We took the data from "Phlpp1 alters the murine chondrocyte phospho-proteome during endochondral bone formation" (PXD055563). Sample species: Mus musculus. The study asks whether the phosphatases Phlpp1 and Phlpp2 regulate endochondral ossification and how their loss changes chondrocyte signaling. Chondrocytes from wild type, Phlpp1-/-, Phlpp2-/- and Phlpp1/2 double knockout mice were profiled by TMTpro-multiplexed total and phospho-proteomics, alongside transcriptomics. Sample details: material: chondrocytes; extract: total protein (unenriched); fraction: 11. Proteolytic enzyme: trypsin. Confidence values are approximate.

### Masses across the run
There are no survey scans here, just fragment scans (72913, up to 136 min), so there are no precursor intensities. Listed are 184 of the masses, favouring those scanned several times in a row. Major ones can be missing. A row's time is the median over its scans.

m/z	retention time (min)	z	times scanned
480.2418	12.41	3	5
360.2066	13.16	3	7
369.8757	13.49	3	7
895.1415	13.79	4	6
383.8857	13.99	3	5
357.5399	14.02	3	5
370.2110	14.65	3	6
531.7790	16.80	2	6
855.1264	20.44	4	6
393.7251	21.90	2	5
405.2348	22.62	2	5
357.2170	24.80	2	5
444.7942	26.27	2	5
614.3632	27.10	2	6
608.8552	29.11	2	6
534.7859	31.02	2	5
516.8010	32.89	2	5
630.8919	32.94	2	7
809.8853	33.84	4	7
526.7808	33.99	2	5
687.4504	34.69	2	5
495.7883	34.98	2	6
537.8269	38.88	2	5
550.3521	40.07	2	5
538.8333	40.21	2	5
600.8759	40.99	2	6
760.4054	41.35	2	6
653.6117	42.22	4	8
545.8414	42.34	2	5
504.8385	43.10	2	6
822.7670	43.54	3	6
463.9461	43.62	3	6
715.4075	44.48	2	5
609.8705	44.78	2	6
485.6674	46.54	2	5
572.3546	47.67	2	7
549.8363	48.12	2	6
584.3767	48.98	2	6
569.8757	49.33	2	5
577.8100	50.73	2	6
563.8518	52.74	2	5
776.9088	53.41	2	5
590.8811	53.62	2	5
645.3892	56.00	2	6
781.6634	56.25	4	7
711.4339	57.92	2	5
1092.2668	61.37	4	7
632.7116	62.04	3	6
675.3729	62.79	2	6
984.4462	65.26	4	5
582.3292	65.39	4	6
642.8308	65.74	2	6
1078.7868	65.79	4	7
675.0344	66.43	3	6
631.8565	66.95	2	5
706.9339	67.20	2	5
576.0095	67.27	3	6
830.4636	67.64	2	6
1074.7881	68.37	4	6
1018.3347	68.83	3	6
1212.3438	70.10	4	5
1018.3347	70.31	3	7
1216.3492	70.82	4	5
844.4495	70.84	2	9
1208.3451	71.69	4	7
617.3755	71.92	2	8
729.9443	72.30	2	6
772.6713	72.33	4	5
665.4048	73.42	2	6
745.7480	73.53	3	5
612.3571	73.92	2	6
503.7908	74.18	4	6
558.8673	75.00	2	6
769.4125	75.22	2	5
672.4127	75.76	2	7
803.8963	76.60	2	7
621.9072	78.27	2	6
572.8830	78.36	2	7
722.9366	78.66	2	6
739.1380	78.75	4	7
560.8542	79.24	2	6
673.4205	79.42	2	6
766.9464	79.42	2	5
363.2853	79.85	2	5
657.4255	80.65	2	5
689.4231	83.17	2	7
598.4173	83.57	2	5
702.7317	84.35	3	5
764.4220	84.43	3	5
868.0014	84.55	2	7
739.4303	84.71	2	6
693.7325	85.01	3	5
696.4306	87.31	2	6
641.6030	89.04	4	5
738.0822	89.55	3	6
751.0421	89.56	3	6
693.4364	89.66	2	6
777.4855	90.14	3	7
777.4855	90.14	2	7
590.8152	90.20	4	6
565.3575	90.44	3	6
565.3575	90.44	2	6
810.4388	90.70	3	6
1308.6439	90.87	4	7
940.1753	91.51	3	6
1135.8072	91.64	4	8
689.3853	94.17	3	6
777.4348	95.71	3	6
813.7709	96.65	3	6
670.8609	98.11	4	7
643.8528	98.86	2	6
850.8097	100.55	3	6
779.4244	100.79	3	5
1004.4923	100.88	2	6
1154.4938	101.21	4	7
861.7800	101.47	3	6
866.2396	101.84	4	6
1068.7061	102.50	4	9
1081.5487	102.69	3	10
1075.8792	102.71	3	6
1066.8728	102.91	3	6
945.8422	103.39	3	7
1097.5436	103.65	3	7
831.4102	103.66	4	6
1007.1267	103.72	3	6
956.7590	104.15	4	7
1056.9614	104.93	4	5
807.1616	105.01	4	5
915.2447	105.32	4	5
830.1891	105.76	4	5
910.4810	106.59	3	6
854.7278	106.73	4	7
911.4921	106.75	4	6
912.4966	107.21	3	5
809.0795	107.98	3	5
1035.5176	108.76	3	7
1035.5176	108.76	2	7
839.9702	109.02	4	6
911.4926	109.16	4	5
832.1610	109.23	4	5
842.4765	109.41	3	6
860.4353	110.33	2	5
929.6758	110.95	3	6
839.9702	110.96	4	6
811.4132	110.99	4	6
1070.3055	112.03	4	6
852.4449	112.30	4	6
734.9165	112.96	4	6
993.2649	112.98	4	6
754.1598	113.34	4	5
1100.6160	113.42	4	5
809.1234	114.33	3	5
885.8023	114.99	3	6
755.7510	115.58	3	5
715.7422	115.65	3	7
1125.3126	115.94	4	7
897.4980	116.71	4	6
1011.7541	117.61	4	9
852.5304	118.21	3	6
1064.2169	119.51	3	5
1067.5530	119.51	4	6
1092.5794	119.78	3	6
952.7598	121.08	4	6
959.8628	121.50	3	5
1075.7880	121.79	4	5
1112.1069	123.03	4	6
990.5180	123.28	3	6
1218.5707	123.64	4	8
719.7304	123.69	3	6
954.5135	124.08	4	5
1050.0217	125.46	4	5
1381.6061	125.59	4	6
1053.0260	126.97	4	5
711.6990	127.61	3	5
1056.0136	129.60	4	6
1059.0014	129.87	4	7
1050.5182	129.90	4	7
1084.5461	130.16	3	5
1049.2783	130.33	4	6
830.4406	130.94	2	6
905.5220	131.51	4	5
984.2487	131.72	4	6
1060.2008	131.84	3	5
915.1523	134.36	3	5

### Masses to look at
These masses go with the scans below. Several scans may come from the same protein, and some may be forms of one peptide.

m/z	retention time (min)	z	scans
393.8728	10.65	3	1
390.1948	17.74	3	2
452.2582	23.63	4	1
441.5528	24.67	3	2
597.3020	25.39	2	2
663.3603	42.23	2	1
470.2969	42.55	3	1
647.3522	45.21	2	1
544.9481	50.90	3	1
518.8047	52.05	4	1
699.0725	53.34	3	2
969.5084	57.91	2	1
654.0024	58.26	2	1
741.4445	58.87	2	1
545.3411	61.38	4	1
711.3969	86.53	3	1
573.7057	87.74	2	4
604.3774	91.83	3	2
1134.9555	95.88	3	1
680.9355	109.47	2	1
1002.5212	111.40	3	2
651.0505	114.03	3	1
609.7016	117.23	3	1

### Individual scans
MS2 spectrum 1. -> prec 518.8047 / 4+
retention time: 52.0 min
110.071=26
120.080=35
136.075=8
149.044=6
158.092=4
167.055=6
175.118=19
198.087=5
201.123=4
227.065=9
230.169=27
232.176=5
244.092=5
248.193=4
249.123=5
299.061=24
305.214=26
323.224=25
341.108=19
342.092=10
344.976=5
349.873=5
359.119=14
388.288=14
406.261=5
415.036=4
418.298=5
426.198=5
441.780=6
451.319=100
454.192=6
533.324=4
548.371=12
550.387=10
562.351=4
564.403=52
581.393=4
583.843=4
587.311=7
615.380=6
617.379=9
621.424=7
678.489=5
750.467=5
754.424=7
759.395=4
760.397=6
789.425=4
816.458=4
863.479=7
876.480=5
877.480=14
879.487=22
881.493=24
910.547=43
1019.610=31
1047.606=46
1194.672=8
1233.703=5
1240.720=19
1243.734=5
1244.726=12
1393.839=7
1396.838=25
ID: unassigned

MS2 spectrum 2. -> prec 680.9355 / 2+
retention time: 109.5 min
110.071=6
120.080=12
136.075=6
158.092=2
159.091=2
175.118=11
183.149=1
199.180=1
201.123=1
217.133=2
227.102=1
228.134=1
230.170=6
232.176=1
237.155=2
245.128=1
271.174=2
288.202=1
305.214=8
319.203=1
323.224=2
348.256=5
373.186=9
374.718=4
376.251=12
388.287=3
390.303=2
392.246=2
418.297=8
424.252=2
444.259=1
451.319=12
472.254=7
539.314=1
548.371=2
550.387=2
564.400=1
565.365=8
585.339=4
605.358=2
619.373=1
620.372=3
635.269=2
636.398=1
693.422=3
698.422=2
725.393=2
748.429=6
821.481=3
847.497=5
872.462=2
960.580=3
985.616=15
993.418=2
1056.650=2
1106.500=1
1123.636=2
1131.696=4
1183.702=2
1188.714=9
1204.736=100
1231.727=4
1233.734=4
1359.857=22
ID: (+304.21)-APFQVILLR (confidence 0.99)
Protein: Transmembrane protein 201 (Tmem201, A2A8U2)
Ions assigned: 120.080 imm. F, 158.092 y1-NH3, 175.118 y1, 271.174 y2-NH3, 288.202 y2, 305.214 whole tag, 348.256 a1, 373.186 int. PFQ, 376.251 b1, 472.254 int. PFQV, 585.339 int. PFQVI, 620.372 b3, 698.422 int. PFQVIL, 748.429 b4, 847.497 b5, 960.580 b6, 985.616 y8

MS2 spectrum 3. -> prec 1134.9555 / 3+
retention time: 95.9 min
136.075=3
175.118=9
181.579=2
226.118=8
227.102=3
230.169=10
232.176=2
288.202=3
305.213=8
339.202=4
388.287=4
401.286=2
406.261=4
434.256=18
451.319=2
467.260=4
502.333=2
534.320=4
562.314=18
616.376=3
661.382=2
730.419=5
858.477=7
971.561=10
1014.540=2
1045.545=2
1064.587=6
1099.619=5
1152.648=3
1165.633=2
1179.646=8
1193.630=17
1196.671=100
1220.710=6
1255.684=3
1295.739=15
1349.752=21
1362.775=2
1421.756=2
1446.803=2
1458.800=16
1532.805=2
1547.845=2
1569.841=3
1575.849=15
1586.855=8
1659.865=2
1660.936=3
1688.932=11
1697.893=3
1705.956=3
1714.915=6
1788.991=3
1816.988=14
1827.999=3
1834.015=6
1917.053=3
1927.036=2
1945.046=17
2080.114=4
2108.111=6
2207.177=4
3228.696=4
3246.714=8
ID: (+304.21)-EQPEK(+304.21)EPELQQYVPQLQNNTILR (confidence 0.99)
Protein: Eukaryotic translation initiation factor 3 subunit A (Eif3a, P23116)
Ions assigned: 136.075 imm. Y, 175.118 y1, 226.118 int. QP, 227.102 int. PE, 288.202 y2, 305.213 whole tag, 339.202 int. PQL, 401.286 y3, 406.261 a1, 434.256 b1, 467.260 int. PQLQ, 502.333 y4, 534.320 a2, 562.314 b2, 616.376 y5, 730.419 y6, 858.477 y7, 971.561 y8, 1014.540 int. PEK(+304.21)EPE, 1045.545 b12-H2O++, 1099.619 y9, 1179.646 y10-NH3, 1196.671 y10, 1220.710 b5, 1295.739 y11, 1349.752 b6, 1446.803 b7, 1458.800 y12, 1547.845 a8, 1569.841 y13-NH3, 1575.849 b8, 1586.855 y13, 1660.936 a9, 1688.932 b9, 1697.893 y14-NH3, 1714.915 y14, 1788.991 a10, 1816.988 b10, 1827.999 y15, 1917.053 a11, 1927.036 b11-H2O, 1945.046 b11, 2080.114 a12, 2108.111 b12, 2207.177 b13

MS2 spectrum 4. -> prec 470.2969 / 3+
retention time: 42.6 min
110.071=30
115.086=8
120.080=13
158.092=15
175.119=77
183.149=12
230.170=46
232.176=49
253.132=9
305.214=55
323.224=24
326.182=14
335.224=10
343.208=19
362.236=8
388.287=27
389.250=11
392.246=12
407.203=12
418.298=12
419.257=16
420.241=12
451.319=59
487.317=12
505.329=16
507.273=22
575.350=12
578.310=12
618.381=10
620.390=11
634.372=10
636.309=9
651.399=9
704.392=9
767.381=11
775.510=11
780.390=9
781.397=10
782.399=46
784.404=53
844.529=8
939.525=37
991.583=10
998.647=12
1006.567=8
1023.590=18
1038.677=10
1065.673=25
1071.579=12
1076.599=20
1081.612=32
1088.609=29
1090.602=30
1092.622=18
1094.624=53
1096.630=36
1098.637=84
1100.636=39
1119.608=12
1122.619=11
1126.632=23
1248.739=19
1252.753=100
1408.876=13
ID: (+304.21)-LSEK(+304.21)PAR (confidence 0.90)
Protein: Lamina-associated polypeptide 2, isoforms alpha/zeta (Tmpo, Q61033)
Ions assigned: 158.092 y1-NH3, 175.119 y1, 305.214 whole tag, 326.182 y3-NH3, 343.208 y3, 418.298 b1, 487.317 b2-H2O, 505.329 b2, 634.372 b3, 775.510 y4, 991.583 y6, 1408.876 precursor

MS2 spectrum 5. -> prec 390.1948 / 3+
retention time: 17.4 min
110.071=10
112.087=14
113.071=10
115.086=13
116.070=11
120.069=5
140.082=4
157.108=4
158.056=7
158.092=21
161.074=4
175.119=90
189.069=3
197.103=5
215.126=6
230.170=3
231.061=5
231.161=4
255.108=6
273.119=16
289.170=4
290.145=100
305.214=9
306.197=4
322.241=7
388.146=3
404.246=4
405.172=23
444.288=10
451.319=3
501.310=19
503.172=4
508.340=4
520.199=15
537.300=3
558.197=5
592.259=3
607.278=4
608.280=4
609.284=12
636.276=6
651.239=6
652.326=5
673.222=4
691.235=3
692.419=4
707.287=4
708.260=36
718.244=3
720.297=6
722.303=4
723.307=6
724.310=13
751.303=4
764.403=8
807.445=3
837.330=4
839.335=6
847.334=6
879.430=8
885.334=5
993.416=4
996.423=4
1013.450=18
ID: (+304.21)-RGMDDDR (confidence 0.99)
Protein: Eukaryotic translation initiation factor 3 subunit A (Eif3a, P23116)
Ions assigned: 112.087 imm. R-NH3, 157.108 y1-H2O, 158.092 y1-NH3, 161.074 int. GM-CO, 175.119 y1, 189.069 int. GM, 231.061 int. DD, 231.161 b1++, 273.119 y2-NH3, 290.145 y2, 305.214 whole tag, 388.146 y3-NH3, 405.172 y3, 501.310 b2-NH3, 503.172 y4-NH3, 520.199 y4, 651.239 y5, 691.235 y6-NH3, 708.260 y6, 764.403 b4, 879.430 b5

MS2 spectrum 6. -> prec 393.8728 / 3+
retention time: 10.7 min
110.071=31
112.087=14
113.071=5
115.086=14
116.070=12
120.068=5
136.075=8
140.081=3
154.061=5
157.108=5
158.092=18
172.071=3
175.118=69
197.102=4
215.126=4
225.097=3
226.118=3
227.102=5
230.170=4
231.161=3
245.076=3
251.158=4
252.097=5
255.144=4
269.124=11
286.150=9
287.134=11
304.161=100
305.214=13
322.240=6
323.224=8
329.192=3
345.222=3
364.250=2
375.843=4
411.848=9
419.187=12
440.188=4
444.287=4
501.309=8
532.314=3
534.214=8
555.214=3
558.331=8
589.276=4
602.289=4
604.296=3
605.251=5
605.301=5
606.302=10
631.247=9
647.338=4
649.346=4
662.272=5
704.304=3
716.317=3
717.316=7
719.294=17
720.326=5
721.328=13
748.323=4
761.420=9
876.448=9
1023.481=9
ID: (+304.21)-RGGADDER (confidence 0.99)
Protein: Eukaryotic translation initiation factor 3 subunit A (Eif3a, P23116)
Ions assigned: 112.087 imm. R-NH3, 157.108 y1-H2O, 158.092 y1-NH3, 175.118 y1, 231.161 b1++, 245.076 int. DE, 251.158 b2-NH3++, 286.150 y2-H2O, 287.134 y2-NH3, 304.161 y2, 305.214 whole tag, 419.187 y3, 501.309 b2-NH3, 534.214 y4, 558.331 b3-NH3, 605.251 y5, 662.272 y6, 719.294 y7, 761.420 b5, 876.448 b6

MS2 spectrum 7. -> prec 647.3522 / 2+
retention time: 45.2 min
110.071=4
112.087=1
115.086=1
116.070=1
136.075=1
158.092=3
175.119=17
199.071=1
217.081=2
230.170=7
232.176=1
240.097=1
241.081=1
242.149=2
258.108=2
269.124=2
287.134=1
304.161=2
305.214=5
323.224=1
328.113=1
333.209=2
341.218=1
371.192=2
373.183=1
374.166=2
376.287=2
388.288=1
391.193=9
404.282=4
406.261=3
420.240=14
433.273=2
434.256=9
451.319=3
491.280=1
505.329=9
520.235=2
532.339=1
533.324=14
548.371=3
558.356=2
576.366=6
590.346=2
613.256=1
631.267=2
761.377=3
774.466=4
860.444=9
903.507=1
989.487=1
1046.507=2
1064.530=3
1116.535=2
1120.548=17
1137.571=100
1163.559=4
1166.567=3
ID: (+304.21)-EVLQESER (confidence 0.99)
Protein: Lamina-associated polypeptide 2, isoforms alpha/zeta (Tmpo, Q61033)
Ions assigned: 112.087 imm. R-NH3, 158.092 y1-NH3, 175.119 y1, 287.134 y2-NH3, 304.161 y2, 305.214 whole tag, 341.218 int. VLQ, 371.192 int. LQE, 373.183 y3-H2O, 374.166 y3-NH3, 391.193 y3, 406.261 a1, 434.256 b1, 505.329 a2, 520.235 y4, 533.324 b2, 631.267 y5-NH3, 761.377 y6, 774.466 b4, 860.444 y7, 903.507 b5

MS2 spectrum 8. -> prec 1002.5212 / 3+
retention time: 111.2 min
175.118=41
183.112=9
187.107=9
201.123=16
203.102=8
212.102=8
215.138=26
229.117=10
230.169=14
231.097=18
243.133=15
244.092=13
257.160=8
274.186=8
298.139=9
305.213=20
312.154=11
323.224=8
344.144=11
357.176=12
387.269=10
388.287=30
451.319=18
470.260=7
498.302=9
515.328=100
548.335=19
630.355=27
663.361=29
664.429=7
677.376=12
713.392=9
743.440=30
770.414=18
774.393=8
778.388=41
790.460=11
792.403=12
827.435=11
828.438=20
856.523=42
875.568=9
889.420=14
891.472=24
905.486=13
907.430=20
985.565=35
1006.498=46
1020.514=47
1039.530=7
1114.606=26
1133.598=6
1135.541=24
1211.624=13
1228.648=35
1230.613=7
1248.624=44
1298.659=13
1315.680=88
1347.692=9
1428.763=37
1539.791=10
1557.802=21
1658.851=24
ID: LEDK(+304.21)DDLDVTELSNEELLDQLVR (confidence 0.99)
Protein: Lamina-associated polypeptide 2, isoforms alpha/zeta (Tmpo, Q61033)
Ions assigned: 175.118 y1, 183.112 int. VT-H2O, 201.123 int. VT, 203.102 int. TE-CO, 215.138 a2, 229.117 int. DL, 231.097 int. TE, 243.133 b2, 244.092 int. NE, 257.160 y2-NH3, 274.186 y2, 305.213 whole tag, 344.144 int. DDL, 357.176 int. LDQ, 387.269 y3, 470.260 int. LLDQ, 498.302 y4-NH3, 515.328 y4, 548.335 int. DK(+304.21), 630.355 y5, 663.361 int. DK(+304.21)D, 677.376 int. EDK(+304.21), 743.440 y6, 778.388 int. DK(+304.21)DD, 790.460 b4, 792.403 int. EDK(+304.21)D, 856.523 y7, 905.486 b5, 985.565 y8, 1020.514 b6, 1114.606 y9, 1133.598 b7, 1211.624 y10-NH3, 1228.648 y10, 1230.613 b8-H2O, 1248.624 b8, 1298.659 y11-NH3, 1315.680 y11, 1347.692 b9, 1428.763 y12, 1539.791 y13-H2O, 1557.802 y13, 1658.851 y14

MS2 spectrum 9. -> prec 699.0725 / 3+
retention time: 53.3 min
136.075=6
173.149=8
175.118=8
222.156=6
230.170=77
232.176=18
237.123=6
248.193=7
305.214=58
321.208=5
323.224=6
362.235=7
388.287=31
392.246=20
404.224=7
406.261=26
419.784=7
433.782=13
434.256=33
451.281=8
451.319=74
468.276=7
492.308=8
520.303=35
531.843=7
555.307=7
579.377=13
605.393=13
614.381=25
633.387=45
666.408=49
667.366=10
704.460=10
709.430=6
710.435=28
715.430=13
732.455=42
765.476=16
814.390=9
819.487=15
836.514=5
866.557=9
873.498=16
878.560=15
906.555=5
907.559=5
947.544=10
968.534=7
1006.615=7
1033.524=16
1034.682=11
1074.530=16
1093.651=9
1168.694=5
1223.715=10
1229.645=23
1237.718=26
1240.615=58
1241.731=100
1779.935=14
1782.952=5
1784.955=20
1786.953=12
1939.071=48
ID: (+304.21)-EK(+304.21)PVC(+57.02)GTTYK(+304.21) (confidence 0.99)
Protein: Caprin-1 (Caprin1, Q60865)
Ions assigned: 136.075 imm. Y, 305.214 whole tag, 406.261 a1, 433.782 b2++, 434.256 b1, 451.319 y1, 531.843 b4++, 614.381 y2, 715.430 y3, 866.557 b2, 873.498 y5, 1033.524 y6, 1229.645 y8
Probable co-eluting peptide: (+304.21)-SQLVSQK(+304.21), 2+, precursor 699.43. Ions: 520.303 b2, 579.377 y2, 633.387 b3, 666.408 y3, 732.455 b4, 765.476 y4, 819.487 b5, 878.560 y5, 947.544 b6, 1006.615 y6

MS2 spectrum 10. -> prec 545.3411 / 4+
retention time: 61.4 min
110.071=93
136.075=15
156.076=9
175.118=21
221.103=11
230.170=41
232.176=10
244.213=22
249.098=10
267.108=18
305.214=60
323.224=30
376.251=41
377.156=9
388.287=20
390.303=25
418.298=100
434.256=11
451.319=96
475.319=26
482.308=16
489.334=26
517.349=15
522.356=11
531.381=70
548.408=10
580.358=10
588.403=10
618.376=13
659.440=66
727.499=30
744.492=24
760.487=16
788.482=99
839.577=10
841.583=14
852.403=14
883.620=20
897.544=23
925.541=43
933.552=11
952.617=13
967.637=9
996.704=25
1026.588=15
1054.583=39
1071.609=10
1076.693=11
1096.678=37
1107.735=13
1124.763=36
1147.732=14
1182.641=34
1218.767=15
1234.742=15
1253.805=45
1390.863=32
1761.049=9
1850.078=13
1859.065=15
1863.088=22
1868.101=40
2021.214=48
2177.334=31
ID: (+304.21)-ILQEHEQIK(+304.21)K(+304.21) (confidence 0.99)
Protein: Eukaryotic translation initiation factor 3 subunit A (Eif3a, P23116)
Ions assigned: 110.071 imm. H, 249.098 int. EH-H2O, 267.108 int. EH, 305.214 whole tag, 390.303 a1, 418.298 b1, 451.319 y1, 531.381 b2, 659.440 b3, 760.487 a4, 788.482 b4, 883.620 y2, 897.544 a5, 925.541 b5, 996.704 y3, 1026.588 a6, 1054.583 b6, 1107.735 y4-NH3, 1124.763 y4, 1182.641 b7, 1253.805 y5, 1390.863 y6, 1761.049 y9

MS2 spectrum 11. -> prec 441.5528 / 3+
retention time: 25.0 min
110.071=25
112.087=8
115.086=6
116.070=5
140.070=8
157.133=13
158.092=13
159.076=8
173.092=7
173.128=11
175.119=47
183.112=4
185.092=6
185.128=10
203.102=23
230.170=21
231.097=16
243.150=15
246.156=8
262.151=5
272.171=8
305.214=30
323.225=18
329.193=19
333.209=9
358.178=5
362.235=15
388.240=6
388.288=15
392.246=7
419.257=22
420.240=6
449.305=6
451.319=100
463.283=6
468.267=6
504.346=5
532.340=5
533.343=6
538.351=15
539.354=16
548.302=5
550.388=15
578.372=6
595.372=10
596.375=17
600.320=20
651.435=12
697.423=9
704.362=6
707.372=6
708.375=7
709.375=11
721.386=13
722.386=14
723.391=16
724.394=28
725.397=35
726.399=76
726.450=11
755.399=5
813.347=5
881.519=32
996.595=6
ID: (+304.21)-GMDDDRGPR (confidence 0.99)
Protein: Eukaryotic translation initiation factor 3 subunit A (Eif3a, P23116)
Ions assigned: 112.087 imm. R-NH3, 158.092 y1-NH3, 175.119 y1, 243.150 y4++, 272.171 y2, 305.214 whole tag, 329.193 y3, 358.178 y6++, 362.235 b1, 468.267 y4-NH3, 600.320 y5, 813.347 y7-NH3

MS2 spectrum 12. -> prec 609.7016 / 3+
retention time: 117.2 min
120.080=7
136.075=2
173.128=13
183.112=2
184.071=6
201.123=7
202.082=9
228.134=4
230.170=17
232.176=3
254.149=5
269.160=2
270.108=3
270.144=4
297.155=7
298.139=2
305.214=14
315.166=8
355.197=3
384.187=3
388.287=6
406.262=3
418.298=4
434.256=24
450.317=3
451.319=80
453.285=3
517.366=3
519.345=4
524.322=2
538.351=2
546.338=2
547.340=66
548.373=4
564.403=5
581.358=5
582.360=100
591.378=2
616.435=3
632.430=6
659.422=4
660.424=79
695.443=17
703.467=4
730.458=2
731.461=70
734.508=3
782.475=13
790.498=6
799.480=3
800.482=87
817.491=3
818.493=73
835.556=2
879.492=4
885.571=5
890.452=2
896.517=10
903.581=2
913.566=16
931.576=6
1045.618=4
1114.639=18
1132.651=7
ID: (+304.21)-ELLASINSLMK(+304.21) (confidence 0.99)
Protein: Nucleotide exchange factor SIL1 (Sil1, Q9EPK6)
Ions assigned: 173.128 int. SI-CO, 183.112 int. SI-H2O, 184.071 int. NS-H2O, 201.123 int. SI, 202.082 int. NS, 228.134 int. IN, 297.155 int. SIN-H2O, 305.214 whole tag, 315.166 int. SIN, 406.262 a1, 434.256 b1, 451.319 y1, 519.345 a2, 547.340 b2, 582.360 y2, 632.430 a3, 660.424 b3, 695.443 y3, 703.467 a4, 731.461 b4, 782.475 y4, 790.498 a5, 800.482 b5-H2O, 818.493 b5, 879.492 y5-NH3, 896.517 y5, 903.581 a6, 913.566 b6-H2O, 931.576 b6, 1045.618 b7, 1114.639 b8-H2O, 1132.651 b8

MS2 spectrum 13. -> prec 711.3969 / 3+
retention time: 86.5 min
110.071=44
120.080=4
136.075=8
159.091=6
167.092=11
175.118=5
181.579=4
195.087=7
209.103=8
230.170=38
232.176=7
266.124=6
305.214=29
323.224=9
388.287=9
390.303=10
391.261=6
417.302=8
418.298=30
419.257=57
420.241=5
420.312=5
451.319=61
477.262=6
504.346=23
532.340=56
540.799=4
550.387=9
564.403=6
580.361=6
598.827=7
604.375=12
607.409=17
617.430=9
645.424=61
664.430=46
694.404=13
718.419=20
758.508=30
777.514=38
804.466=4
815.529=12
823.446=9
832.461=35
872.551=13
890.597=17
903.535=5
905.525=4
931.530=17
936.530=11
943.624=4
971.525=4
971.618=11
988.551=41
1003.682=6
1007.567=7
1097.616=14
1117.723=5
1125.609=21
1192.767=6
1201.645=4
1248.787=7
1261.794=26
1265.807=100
ID: (+304.21)-LWNNVGHALENEK(+304.21) (confidence 0.99)
Protein: Protein O-mannosyl-transferase TMTC3 (Tmtc3, Q8BRH0)
Ions assigned: 110.071 imm. H, 159.091 imm. W, 266.124 int. GHA, 305.214 whole tag, 390.303 a1, 418.298 b1, 451.319 y1, 580.361 y2, 598.827 b8++, 604.375 b2, 694.404 y3, 718.419 b3, 804.466 a4, 823.446 y4, 832.461 b4, 903.535 a5, 931.530 b5, 936.530 y5, 971.525 b6-NH3, 988.551 b6, 1007.567 y6, 1097.616 a7, 1125.609 b7, 1201.645 y8

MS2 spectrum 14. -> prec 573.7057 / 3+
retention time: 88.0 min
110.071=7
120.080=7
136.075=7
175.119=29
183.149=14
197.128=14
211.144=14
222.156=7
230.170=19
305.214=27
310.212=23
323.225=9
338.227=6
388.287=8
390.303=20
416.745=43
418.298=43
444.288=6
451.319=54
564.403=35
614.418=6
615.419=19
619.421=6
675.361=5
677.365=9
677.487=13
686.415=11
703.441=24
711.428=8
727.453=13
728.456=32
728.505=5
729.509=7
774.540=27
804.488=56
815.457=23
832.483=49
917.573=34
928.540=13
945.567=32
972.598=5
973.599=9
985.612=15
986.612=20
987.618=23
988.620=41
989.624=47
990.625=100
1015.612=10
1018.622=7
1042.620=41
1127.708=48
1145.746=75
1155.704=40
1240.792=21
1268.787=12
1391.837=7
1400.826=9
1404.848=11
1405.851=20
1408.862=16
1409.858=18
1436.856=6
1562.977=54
ID: (+304.21)-RLEEIPLIK(+304.21) (confidence 0.99)
Protein: Eukaryotic translation initiation factor 3 subunit A (Eif3a, P23116)
Ions assigned: 305.214 whole tag, 416.745 b4++, 451.319 y1, 564.403 y2, 677.487 y3, 686.415 b3-NH3, 703.441 b3, 774.540 y4, 804.488 a4, 815.457 b4-NH3, 832.483 b4, 917.573 a5, 928.540 b5-NH3, 945.567 b5, 1042.620 b6, 1127.708 y7-H2O, 1155.704 b7, 1240.792 y8-H2O, 1268.787 b8

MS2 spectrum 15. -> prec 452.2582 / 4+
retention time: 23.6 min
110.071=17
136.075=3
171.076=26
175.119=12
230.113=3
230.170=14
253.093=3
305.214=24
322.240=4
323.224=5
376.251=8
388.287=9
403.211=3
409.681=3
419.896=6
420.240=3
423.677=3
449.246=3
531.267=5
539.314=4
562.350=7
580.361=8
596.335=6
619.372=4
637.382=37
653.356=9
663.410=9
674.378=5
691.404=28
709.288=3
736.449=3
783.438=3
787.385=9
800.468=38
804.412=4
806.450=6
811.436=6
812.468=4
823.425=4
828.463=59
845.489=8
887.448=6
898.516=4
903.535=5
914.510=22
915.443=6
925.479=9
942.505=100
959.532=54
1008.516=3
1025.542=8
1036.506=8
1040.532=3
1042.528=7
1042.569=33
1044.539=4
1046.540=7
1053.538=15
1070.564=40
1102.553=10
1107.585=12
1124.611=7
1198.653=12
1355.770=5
ID: (+304.21)-RTEHNQVGEK(+304.21) (confidence 0.99)
Protein: Isoform Gamma of Lamina-associated polypeptide 2, isoforms beta/delta/epsilon/gamma (Tmpo, Q61029-4)
Ions assigned: 110.071 imm. H, 305.214 whole tag, 562.350 y2-H2O, 580.361 y2, 619.372 y3-H2O, 637.382 y3, 663.410 a3, 674.378 b3-NH3, 691.404 b3, 736.449 y4, 800.468 a4, 811.436 b4-NH3, 828.463 b4, 914.510 a5, 925.479 b5-NH3, 942.505 b5, 1042.569 a6, 1053.538 b6-NH3, 1070.564 b6

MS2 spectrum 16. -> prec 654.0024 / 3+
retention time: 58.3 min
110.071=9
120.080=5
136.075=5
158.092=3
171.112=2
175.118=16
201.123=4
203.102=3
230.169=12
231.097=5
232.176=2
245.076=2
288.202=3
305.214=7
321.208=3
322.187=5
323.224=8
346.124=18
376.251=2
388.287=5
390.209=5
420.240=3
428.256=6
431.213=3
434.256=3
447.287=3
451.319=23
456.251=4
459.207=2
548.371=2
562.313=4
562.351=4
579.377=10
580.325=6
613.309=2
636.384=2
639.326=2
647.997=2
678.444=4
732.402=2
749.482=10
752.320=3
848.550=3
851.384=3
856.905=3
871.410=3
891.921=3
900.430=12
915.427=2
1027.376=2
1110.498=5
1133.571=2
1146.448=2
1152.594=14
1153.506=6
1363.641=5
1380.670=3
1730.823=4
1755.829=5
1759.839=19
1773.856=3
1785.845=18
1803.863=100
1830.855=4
ID: (+304.21)-SSTPLPTVSSSAENTR with a sodium ion in place of a proton (+21.982 Da); the site is not settled (confidence 0.40)
Protein: Lamina-associated polypeptide 2, isoforms alpha/zeta (Tmpo, Q61033), if the peptide is right
Ions assigned: 158.092 y1-NH3, 175.118 y1, 305.214 whole tag, 390.209 y3, 562.313 b3-H2O, 580.325 b3, 647.997 precursor-H2O+++, 1153.506 y11-NH3, 1363.641 y13-NH3, 1380.670 y13

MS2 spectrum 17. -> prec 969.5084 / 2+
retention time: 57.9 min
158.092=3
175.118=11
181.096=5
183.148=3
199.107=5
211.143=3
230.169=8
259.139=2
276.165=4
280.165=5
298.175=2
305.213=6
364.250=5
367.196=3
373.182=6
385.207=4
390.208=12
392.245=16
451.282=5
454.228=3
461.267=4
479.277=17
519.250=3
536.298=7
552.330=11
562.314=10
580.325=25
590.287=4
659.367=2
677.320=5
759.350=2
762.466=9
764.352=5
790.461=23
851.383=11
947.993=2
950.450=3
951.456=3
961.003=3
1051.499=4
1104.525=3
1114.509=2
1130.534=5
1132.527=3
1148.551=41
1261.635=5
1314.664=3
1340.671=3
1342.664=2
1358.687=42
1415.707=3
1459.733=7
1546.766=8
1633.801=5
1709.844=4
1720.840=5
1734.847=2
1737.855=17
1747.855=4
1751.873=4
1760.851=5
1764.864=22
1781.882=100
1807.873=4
ID: (+304.21)-SSTPLPTVSSSAENTR (confidence 0.99)
Protein: Lamina-associated polypeptide 2, isoforms alpha/zeta (Tmpo, Q61033)
Ions assigned: 158.092 y1-NH3, 175.118 y1, 181.096 int. TP-H2O, 183.148 int. PL-CO, 199.107 int. TP, 211.143 int. PL, 259.139 y2-NH3, 276.165 y2, 280.165 int. PTV-H2O, 298.175 int. PTV, 305.213 whole tag, 364.250 a1, 373.182 y3-NH3, 385.207 int. PTVS, 390.208 y3, 392.245 b1, 451.282 a2, 461.267 b2-H2O, 479.277 b2, 519.250 y4, 552.330 a3, 562.314 b3-H2O, 580.325 b3, 590.287 y5, 659.367 b4-H2O, 677.320 y6, 762.466 a5, 764.352 y7, 790.461 b5, 851.383 y8, 950.450 y9, 951.456 y9 isotope, 1051.499 y10, 1130.534 y11-H2O, 1148.551 y11, 1261.635 y12, 1340.671 y13-H2O, 1358.687 y13, 1459.733 y14, 1546.766 y15

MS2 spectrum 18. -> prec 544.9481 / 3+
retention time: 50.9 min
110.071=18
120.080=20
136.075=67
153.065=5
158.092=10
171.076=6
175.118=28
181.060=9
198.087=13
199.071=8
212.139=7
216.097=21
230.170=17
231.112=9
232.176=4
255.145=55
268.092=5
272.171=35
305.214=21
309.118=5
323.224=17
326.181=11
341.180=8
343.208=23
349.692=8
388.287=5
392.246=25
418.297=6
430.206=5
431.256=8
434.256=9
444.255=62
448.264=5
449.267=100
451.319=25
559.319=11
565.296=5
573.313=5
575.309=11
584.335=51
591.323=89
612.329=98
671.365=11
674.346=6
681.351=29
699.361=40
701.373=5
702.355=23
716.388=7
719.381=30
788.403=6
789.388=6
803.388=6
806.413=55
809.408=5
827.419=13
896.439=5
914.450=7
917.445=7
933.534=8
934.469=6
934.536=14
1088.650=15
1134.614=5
ID: (+304.21)-SGYSQSQFTAPR (confidence 0.99)
Protein: Caprin-1 (Caprin1, Q60865)
Ions assigned: 120.080 imm. F, 136.075 imm. Y, 158.092 y1-NH3, 175.118 y1, 198.087 int. SQ-H2O, 216.097 int. SQ, 255.145 y2-NH3, 272.171 y2, 305.214 whole tag, 326.181 y3-NH3, 343.208 y3, 392.246 b1, 431.256 b2-H2O, 444.255 y4, 449.267 b2, 573.313 y5-H2O, 584.335 a3, 591.323 y5, 612.329 b3, 671.365 a4, 681.351 b4-H2O, 699.361 b4, 701.373 y6-H2O, 702.355 y6-NH3, 719.381 y6, 788.403 y7-H2O, 789.388 y7-NH3, 806.413 y7, 809.408 b5-H2O, 827.419 b5, 896.439 b6-H2O, 914.450 b6, 917.445 y8-NH3, 934.469 y8

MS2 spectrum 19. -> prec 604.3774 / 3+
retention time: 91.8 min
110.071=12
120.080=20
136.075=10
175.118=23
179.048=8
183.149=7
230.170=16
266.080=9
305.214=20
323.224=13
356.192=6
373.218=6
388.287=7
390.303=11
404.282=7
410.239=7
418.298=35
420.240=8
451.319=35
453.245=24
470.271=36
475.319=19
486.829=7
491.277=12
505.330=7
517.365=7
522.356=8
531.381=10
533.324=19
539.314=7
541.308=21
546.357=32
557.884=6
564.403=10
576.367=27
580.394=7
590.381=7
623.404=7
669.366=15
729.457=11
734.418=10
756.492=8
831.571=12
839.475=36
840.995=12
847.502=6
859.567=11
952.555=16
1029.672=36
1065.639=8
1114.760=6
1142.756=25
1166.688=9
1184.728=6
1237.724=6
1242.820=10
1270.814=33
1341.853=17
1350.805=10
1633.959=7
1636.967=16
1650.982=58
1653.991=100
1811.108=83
ID: (+304.21)-RLATLLGLQAPPTR (confidence 0.99)
Protein: Eukaryotic translation initiation factor 3 subunit A (Eif3a, P23116)
Ions assigned: 175.118 y1, 305.214 whole tag, 323.224 b3++, 356.192 y3-NH3, 373.218 y3, 410.239 int. LQAP, 420.240 y8++, 453.245 y4-NH3, 470.271 y4, 486.829 b6++, 533.324 y10++, 541.308 y5, 669.366 y6, 729.457 b4-NH3, 831.571 a5, 839.475 y8, 859.567 b5, 952.555 y9, 1029.672 b7, 1065.639 y10, 1114.760 a8, 1142.756 b8, 1166.688 y11, 1237.724 y12, 1242.820 a9, 1270.814 b9, 1341.853 b10, 1350.805 y13, 1811.108 precursor

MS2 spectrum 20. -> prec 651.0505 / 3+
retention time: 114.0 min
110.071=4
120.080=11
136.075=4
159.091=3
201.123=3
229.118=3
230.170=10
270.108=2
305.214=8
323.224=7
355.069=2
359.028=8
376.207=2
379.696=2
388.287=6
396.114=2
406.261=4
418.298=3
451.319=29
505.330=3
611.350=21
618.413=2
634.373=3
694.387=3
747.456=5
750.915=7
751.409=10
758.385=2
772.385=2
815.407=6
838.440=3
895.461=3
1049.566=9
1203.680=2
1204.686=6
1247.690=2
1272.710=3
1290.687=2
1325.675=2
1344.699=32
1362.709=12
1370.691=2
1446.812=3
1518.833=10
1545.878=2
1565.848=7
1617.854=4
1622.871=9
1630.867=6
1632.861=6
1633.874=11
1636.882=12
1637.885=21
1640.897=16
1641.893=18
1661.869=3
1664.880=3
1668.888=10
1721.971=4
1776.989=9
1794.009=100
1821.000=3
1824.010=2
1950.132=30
ID: (+304.21)-TVLELQYVLDK(+304.21), carrying a sodium ion in place of a proton (+21.982 Da) at an undetermined site (confidence 0.40)
Protein: Caprin-1 (Caprin1, Q60865), if the peptide is right
Ions assigned: 136.075 imm. Y, 305.214 whole tag, 406.261 b1, 451.319 y1, 505.330 b2, 618.413 b3, 747.456 b4, 1204.686 y7, 1446.812 y9, 1545.878 y10

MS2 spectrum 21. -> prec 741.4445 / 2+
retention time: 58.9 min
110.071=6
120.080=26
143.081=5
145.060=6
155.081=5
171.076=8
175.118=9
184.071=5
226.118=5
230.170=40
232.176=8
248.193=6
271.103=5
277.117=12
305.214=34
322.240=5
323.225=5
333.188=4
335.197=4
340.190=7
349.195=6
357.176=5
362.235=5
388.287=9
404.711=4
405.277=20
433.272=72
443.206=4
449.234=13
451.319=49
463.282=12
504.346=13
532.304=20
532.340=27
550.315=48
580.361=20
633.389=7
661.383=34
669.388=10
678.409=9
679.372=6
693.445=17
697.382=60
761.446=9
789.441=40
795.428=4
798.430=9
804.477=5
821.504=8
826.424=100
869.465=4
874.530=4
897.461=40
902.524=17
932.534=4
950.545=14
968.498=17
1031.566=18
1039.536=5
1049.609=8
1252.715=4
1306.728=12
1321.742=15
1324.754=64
ID: (+304.21)-QVEQLEK(+304.21) (confidence 0.99)
Protein: Eukaryotic translation initiation factor 3 subunit A (Eif3a, P23116)
Ions assigned: 305.214 whole tag, 357.176 int. VEQ, 405.277 a1, 433.272 b1, 451.319 y1, 504.346 a2, 532.340 b2, 580.361 y2, 633.389 a3, 661.383 b3, 693.445 y3, 761.446 a4, 789.441 b4, 804.477 y4-NH3, 821.504 y4, 874.530 a5, 902.524 b5, 932.534 y5-H2O, 950.545 y5, 1031.566 b6, 1049.609 y6

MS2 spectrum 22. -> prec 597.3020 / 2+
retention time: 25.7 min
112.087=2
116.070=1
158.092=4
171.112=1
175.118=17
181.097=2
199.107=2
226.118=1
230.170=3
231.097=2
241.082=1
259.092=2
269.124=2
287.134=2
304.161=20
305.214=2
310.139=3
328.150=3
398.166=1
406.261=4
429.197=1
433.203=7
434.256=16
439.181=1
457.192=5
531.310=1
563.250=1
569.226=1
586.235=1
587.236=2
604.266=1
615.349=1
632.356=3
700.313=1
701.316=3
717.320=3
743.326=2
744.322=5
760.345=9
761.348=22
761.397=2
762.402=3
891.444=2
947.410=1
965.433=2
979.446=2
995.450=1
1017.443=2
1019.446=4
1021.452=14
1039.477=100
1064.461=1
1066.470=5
ID: (+304.21)-EPTEEER (confidence 0.99)
Protein: Eukaryotic translation initiation factor 4H (Eif4h, Q9WUK2)
Ions assigned: 112.087 imm. R-NH3, 158.092 y1-NH3, 175.118 y1, 287.134 y2-NH3, 304.161 y2, 305.214 whole tag, 310.139 int. PTE-H2O, 328.150 int. PTE, 406.261 a1, 433.203 y3, 434.256 b1, 457.192 int. PTEE, 531.310 b2, 586.235 int. PTEEE, 632.356 b3, 743.326 y6-NH3, 760.345 y6, 761.397 b4

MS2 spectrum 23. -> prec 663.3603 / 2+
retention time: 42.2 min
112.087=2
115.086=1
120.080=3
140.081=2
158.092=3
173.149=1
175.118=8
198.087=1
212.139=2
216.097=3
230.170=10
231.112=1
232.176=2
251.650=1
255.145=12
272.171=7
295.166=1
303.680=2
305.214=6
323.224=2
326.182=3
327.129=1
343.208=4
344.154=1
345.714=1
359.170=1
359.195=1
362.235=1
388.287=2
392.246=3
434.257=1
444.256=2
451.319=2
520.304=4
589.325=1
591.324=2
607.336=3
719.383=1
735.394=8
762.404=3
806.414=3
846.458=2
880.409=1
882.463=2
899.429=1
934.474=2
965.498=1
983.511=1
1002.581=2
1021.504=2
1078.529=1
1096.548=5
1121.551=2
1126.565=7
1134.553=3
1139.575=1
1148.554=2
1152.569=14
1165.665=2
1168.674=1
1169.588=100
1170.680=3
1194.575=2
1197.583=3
Relative to scan 18, the neutral mass is about 307.12 Da lighter. Shared peaks include scan 18's y1, y2, y3, y4, y5, y6, y7 and y8. Shifted by that mass: scan 18's b5 to 520.304 (b2 here), b6 to 607.336 (b3 here).
ID: (+304.21)-SQSQFTAPR (confidence 0.99)
Protein: Caprin-1 (Caprin1, Q60865)
Ions assigned: 112.087 imm. R-NH3, 120.080 imm. F, 158.092 y1-NH3, 175.118 y1, 255.145 y2-NH3, 272.171 y2, 305.214 whole tag, 326.182 y3-NH3, 343.208 y3, 344.154 int. QSQ, 392.246 b1, 444.256 y4, 520.304 b2, 589.325 b3-H2O, 591.324 y5, 607.336 b3, 719.383 y6, 735.394 b4, 806.414 y7, 882.463 b5, 934.474 y8, 965.498 b6-H2O, 983.511 b6

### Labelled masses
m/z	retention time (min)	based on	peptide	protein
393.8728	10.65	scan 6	(+304.21)-RGGADDER	Eif3a
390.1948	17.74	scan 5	(+304.21)-RGMDDDR	Eif3a
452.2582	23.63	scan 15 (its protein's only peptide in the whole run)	(+304.21)-RTEHNQVGEK(+304.21)	Tmpo (rests on one peptide)
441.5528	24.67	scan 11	(+304.21)-GMDDDRGPR	Eif3a
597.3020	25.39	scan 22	(+304.21)-EPTEEER	Eif4h
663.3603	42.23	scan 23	(+304.21)-SQSQFTAPR	Caprin1
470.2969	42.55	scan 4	(+304.21)-LSEK(+304.21)PAR	Tmpo
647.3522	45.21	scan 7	(+304.21)-EVLQESER	Tmpo
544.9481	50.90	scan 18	(+304.21)-SGYSQSQFTAPR	Caprin1
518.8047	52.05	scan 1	unlabelled	-
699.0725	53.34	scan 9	(+304.21)-EK(+304.21)PVC(+57.02)GTTYK(+304.21)	Caprin1
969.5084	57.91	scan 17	(+304.21)-SSTPLPTVSSSAENTR	Tmpo
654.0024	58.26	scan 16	(+304.21)-SSTPLPTVSSSAENTR and a sodium ion in place of a proton (+21.982 Da), position not fixed by the fragments (only a guess)	Tmpo, if the peptide is right
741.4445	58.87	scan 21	(+304.21)-QVEQLEK(+304.21)	Eif3a
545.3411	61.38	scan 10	(+304.21)-ILQEHEQIK(+304.21)K(+304.21)	Eif3a
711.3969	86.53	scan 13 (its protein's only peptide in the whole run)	(+304.21)-LWNNVGHALENEK(+304.21)	Tmtc3 (rests on one peptide)
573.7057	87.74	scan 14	(+304.21)-RLEEIPLIK(+304.21)	Eif3a
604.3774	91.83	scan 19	(+304.21)-RLATLLGLQAPPTR	Eif3a
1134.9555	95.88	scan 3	(+304.21)-EQPEK(+304.21)EPELQQYVPQLQNNTILR	Eif3a
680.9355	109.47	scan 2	(+304.21)-APFQVILLR	Tmem201
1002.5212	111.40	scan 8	LEDK(+304.21)DDLDVTELSNEELLDQLVR	Tmpo
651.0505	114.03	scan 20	(+304.21)-TVLELQYVLDK(+304.21), carrying a sodium ion in place of a proton (+21.982 Da) at an undetermined site (only a guess)	Caprin1, if the peptide is right
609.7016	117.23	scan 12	(+304.21)-ELLASINSLMK(+304.21)	Sil1

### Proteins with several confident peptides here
- Scans 3, 5, 6, 10, 11, 14, 19 and 21: 8 peptides of Eukaryotic translation initiation factor 3 subunit A (Eif3a, P23116). These scans cover residues 354-367, 416-438, 624-633, 673-679, 703-711 and 1040-1057 of its 1344 residues.
- Scans 4, 7, 8 and 17: 4 peptides of Lamina-associated polypeptide 2, isoforms alpha/zeta (Tmpo, Q61033). These scans cover residues 103-125, 157-172, 356-363 and 430-436 of its 693 residues. Scan 16 may belong here too.
- Scans 9, 18 and 23: 3 peptides of Caprin-1 (Caprin1, Q60865). These scans cover residues 220-229 and 647-658 of its 707 residues. Scan 20 may belong here too.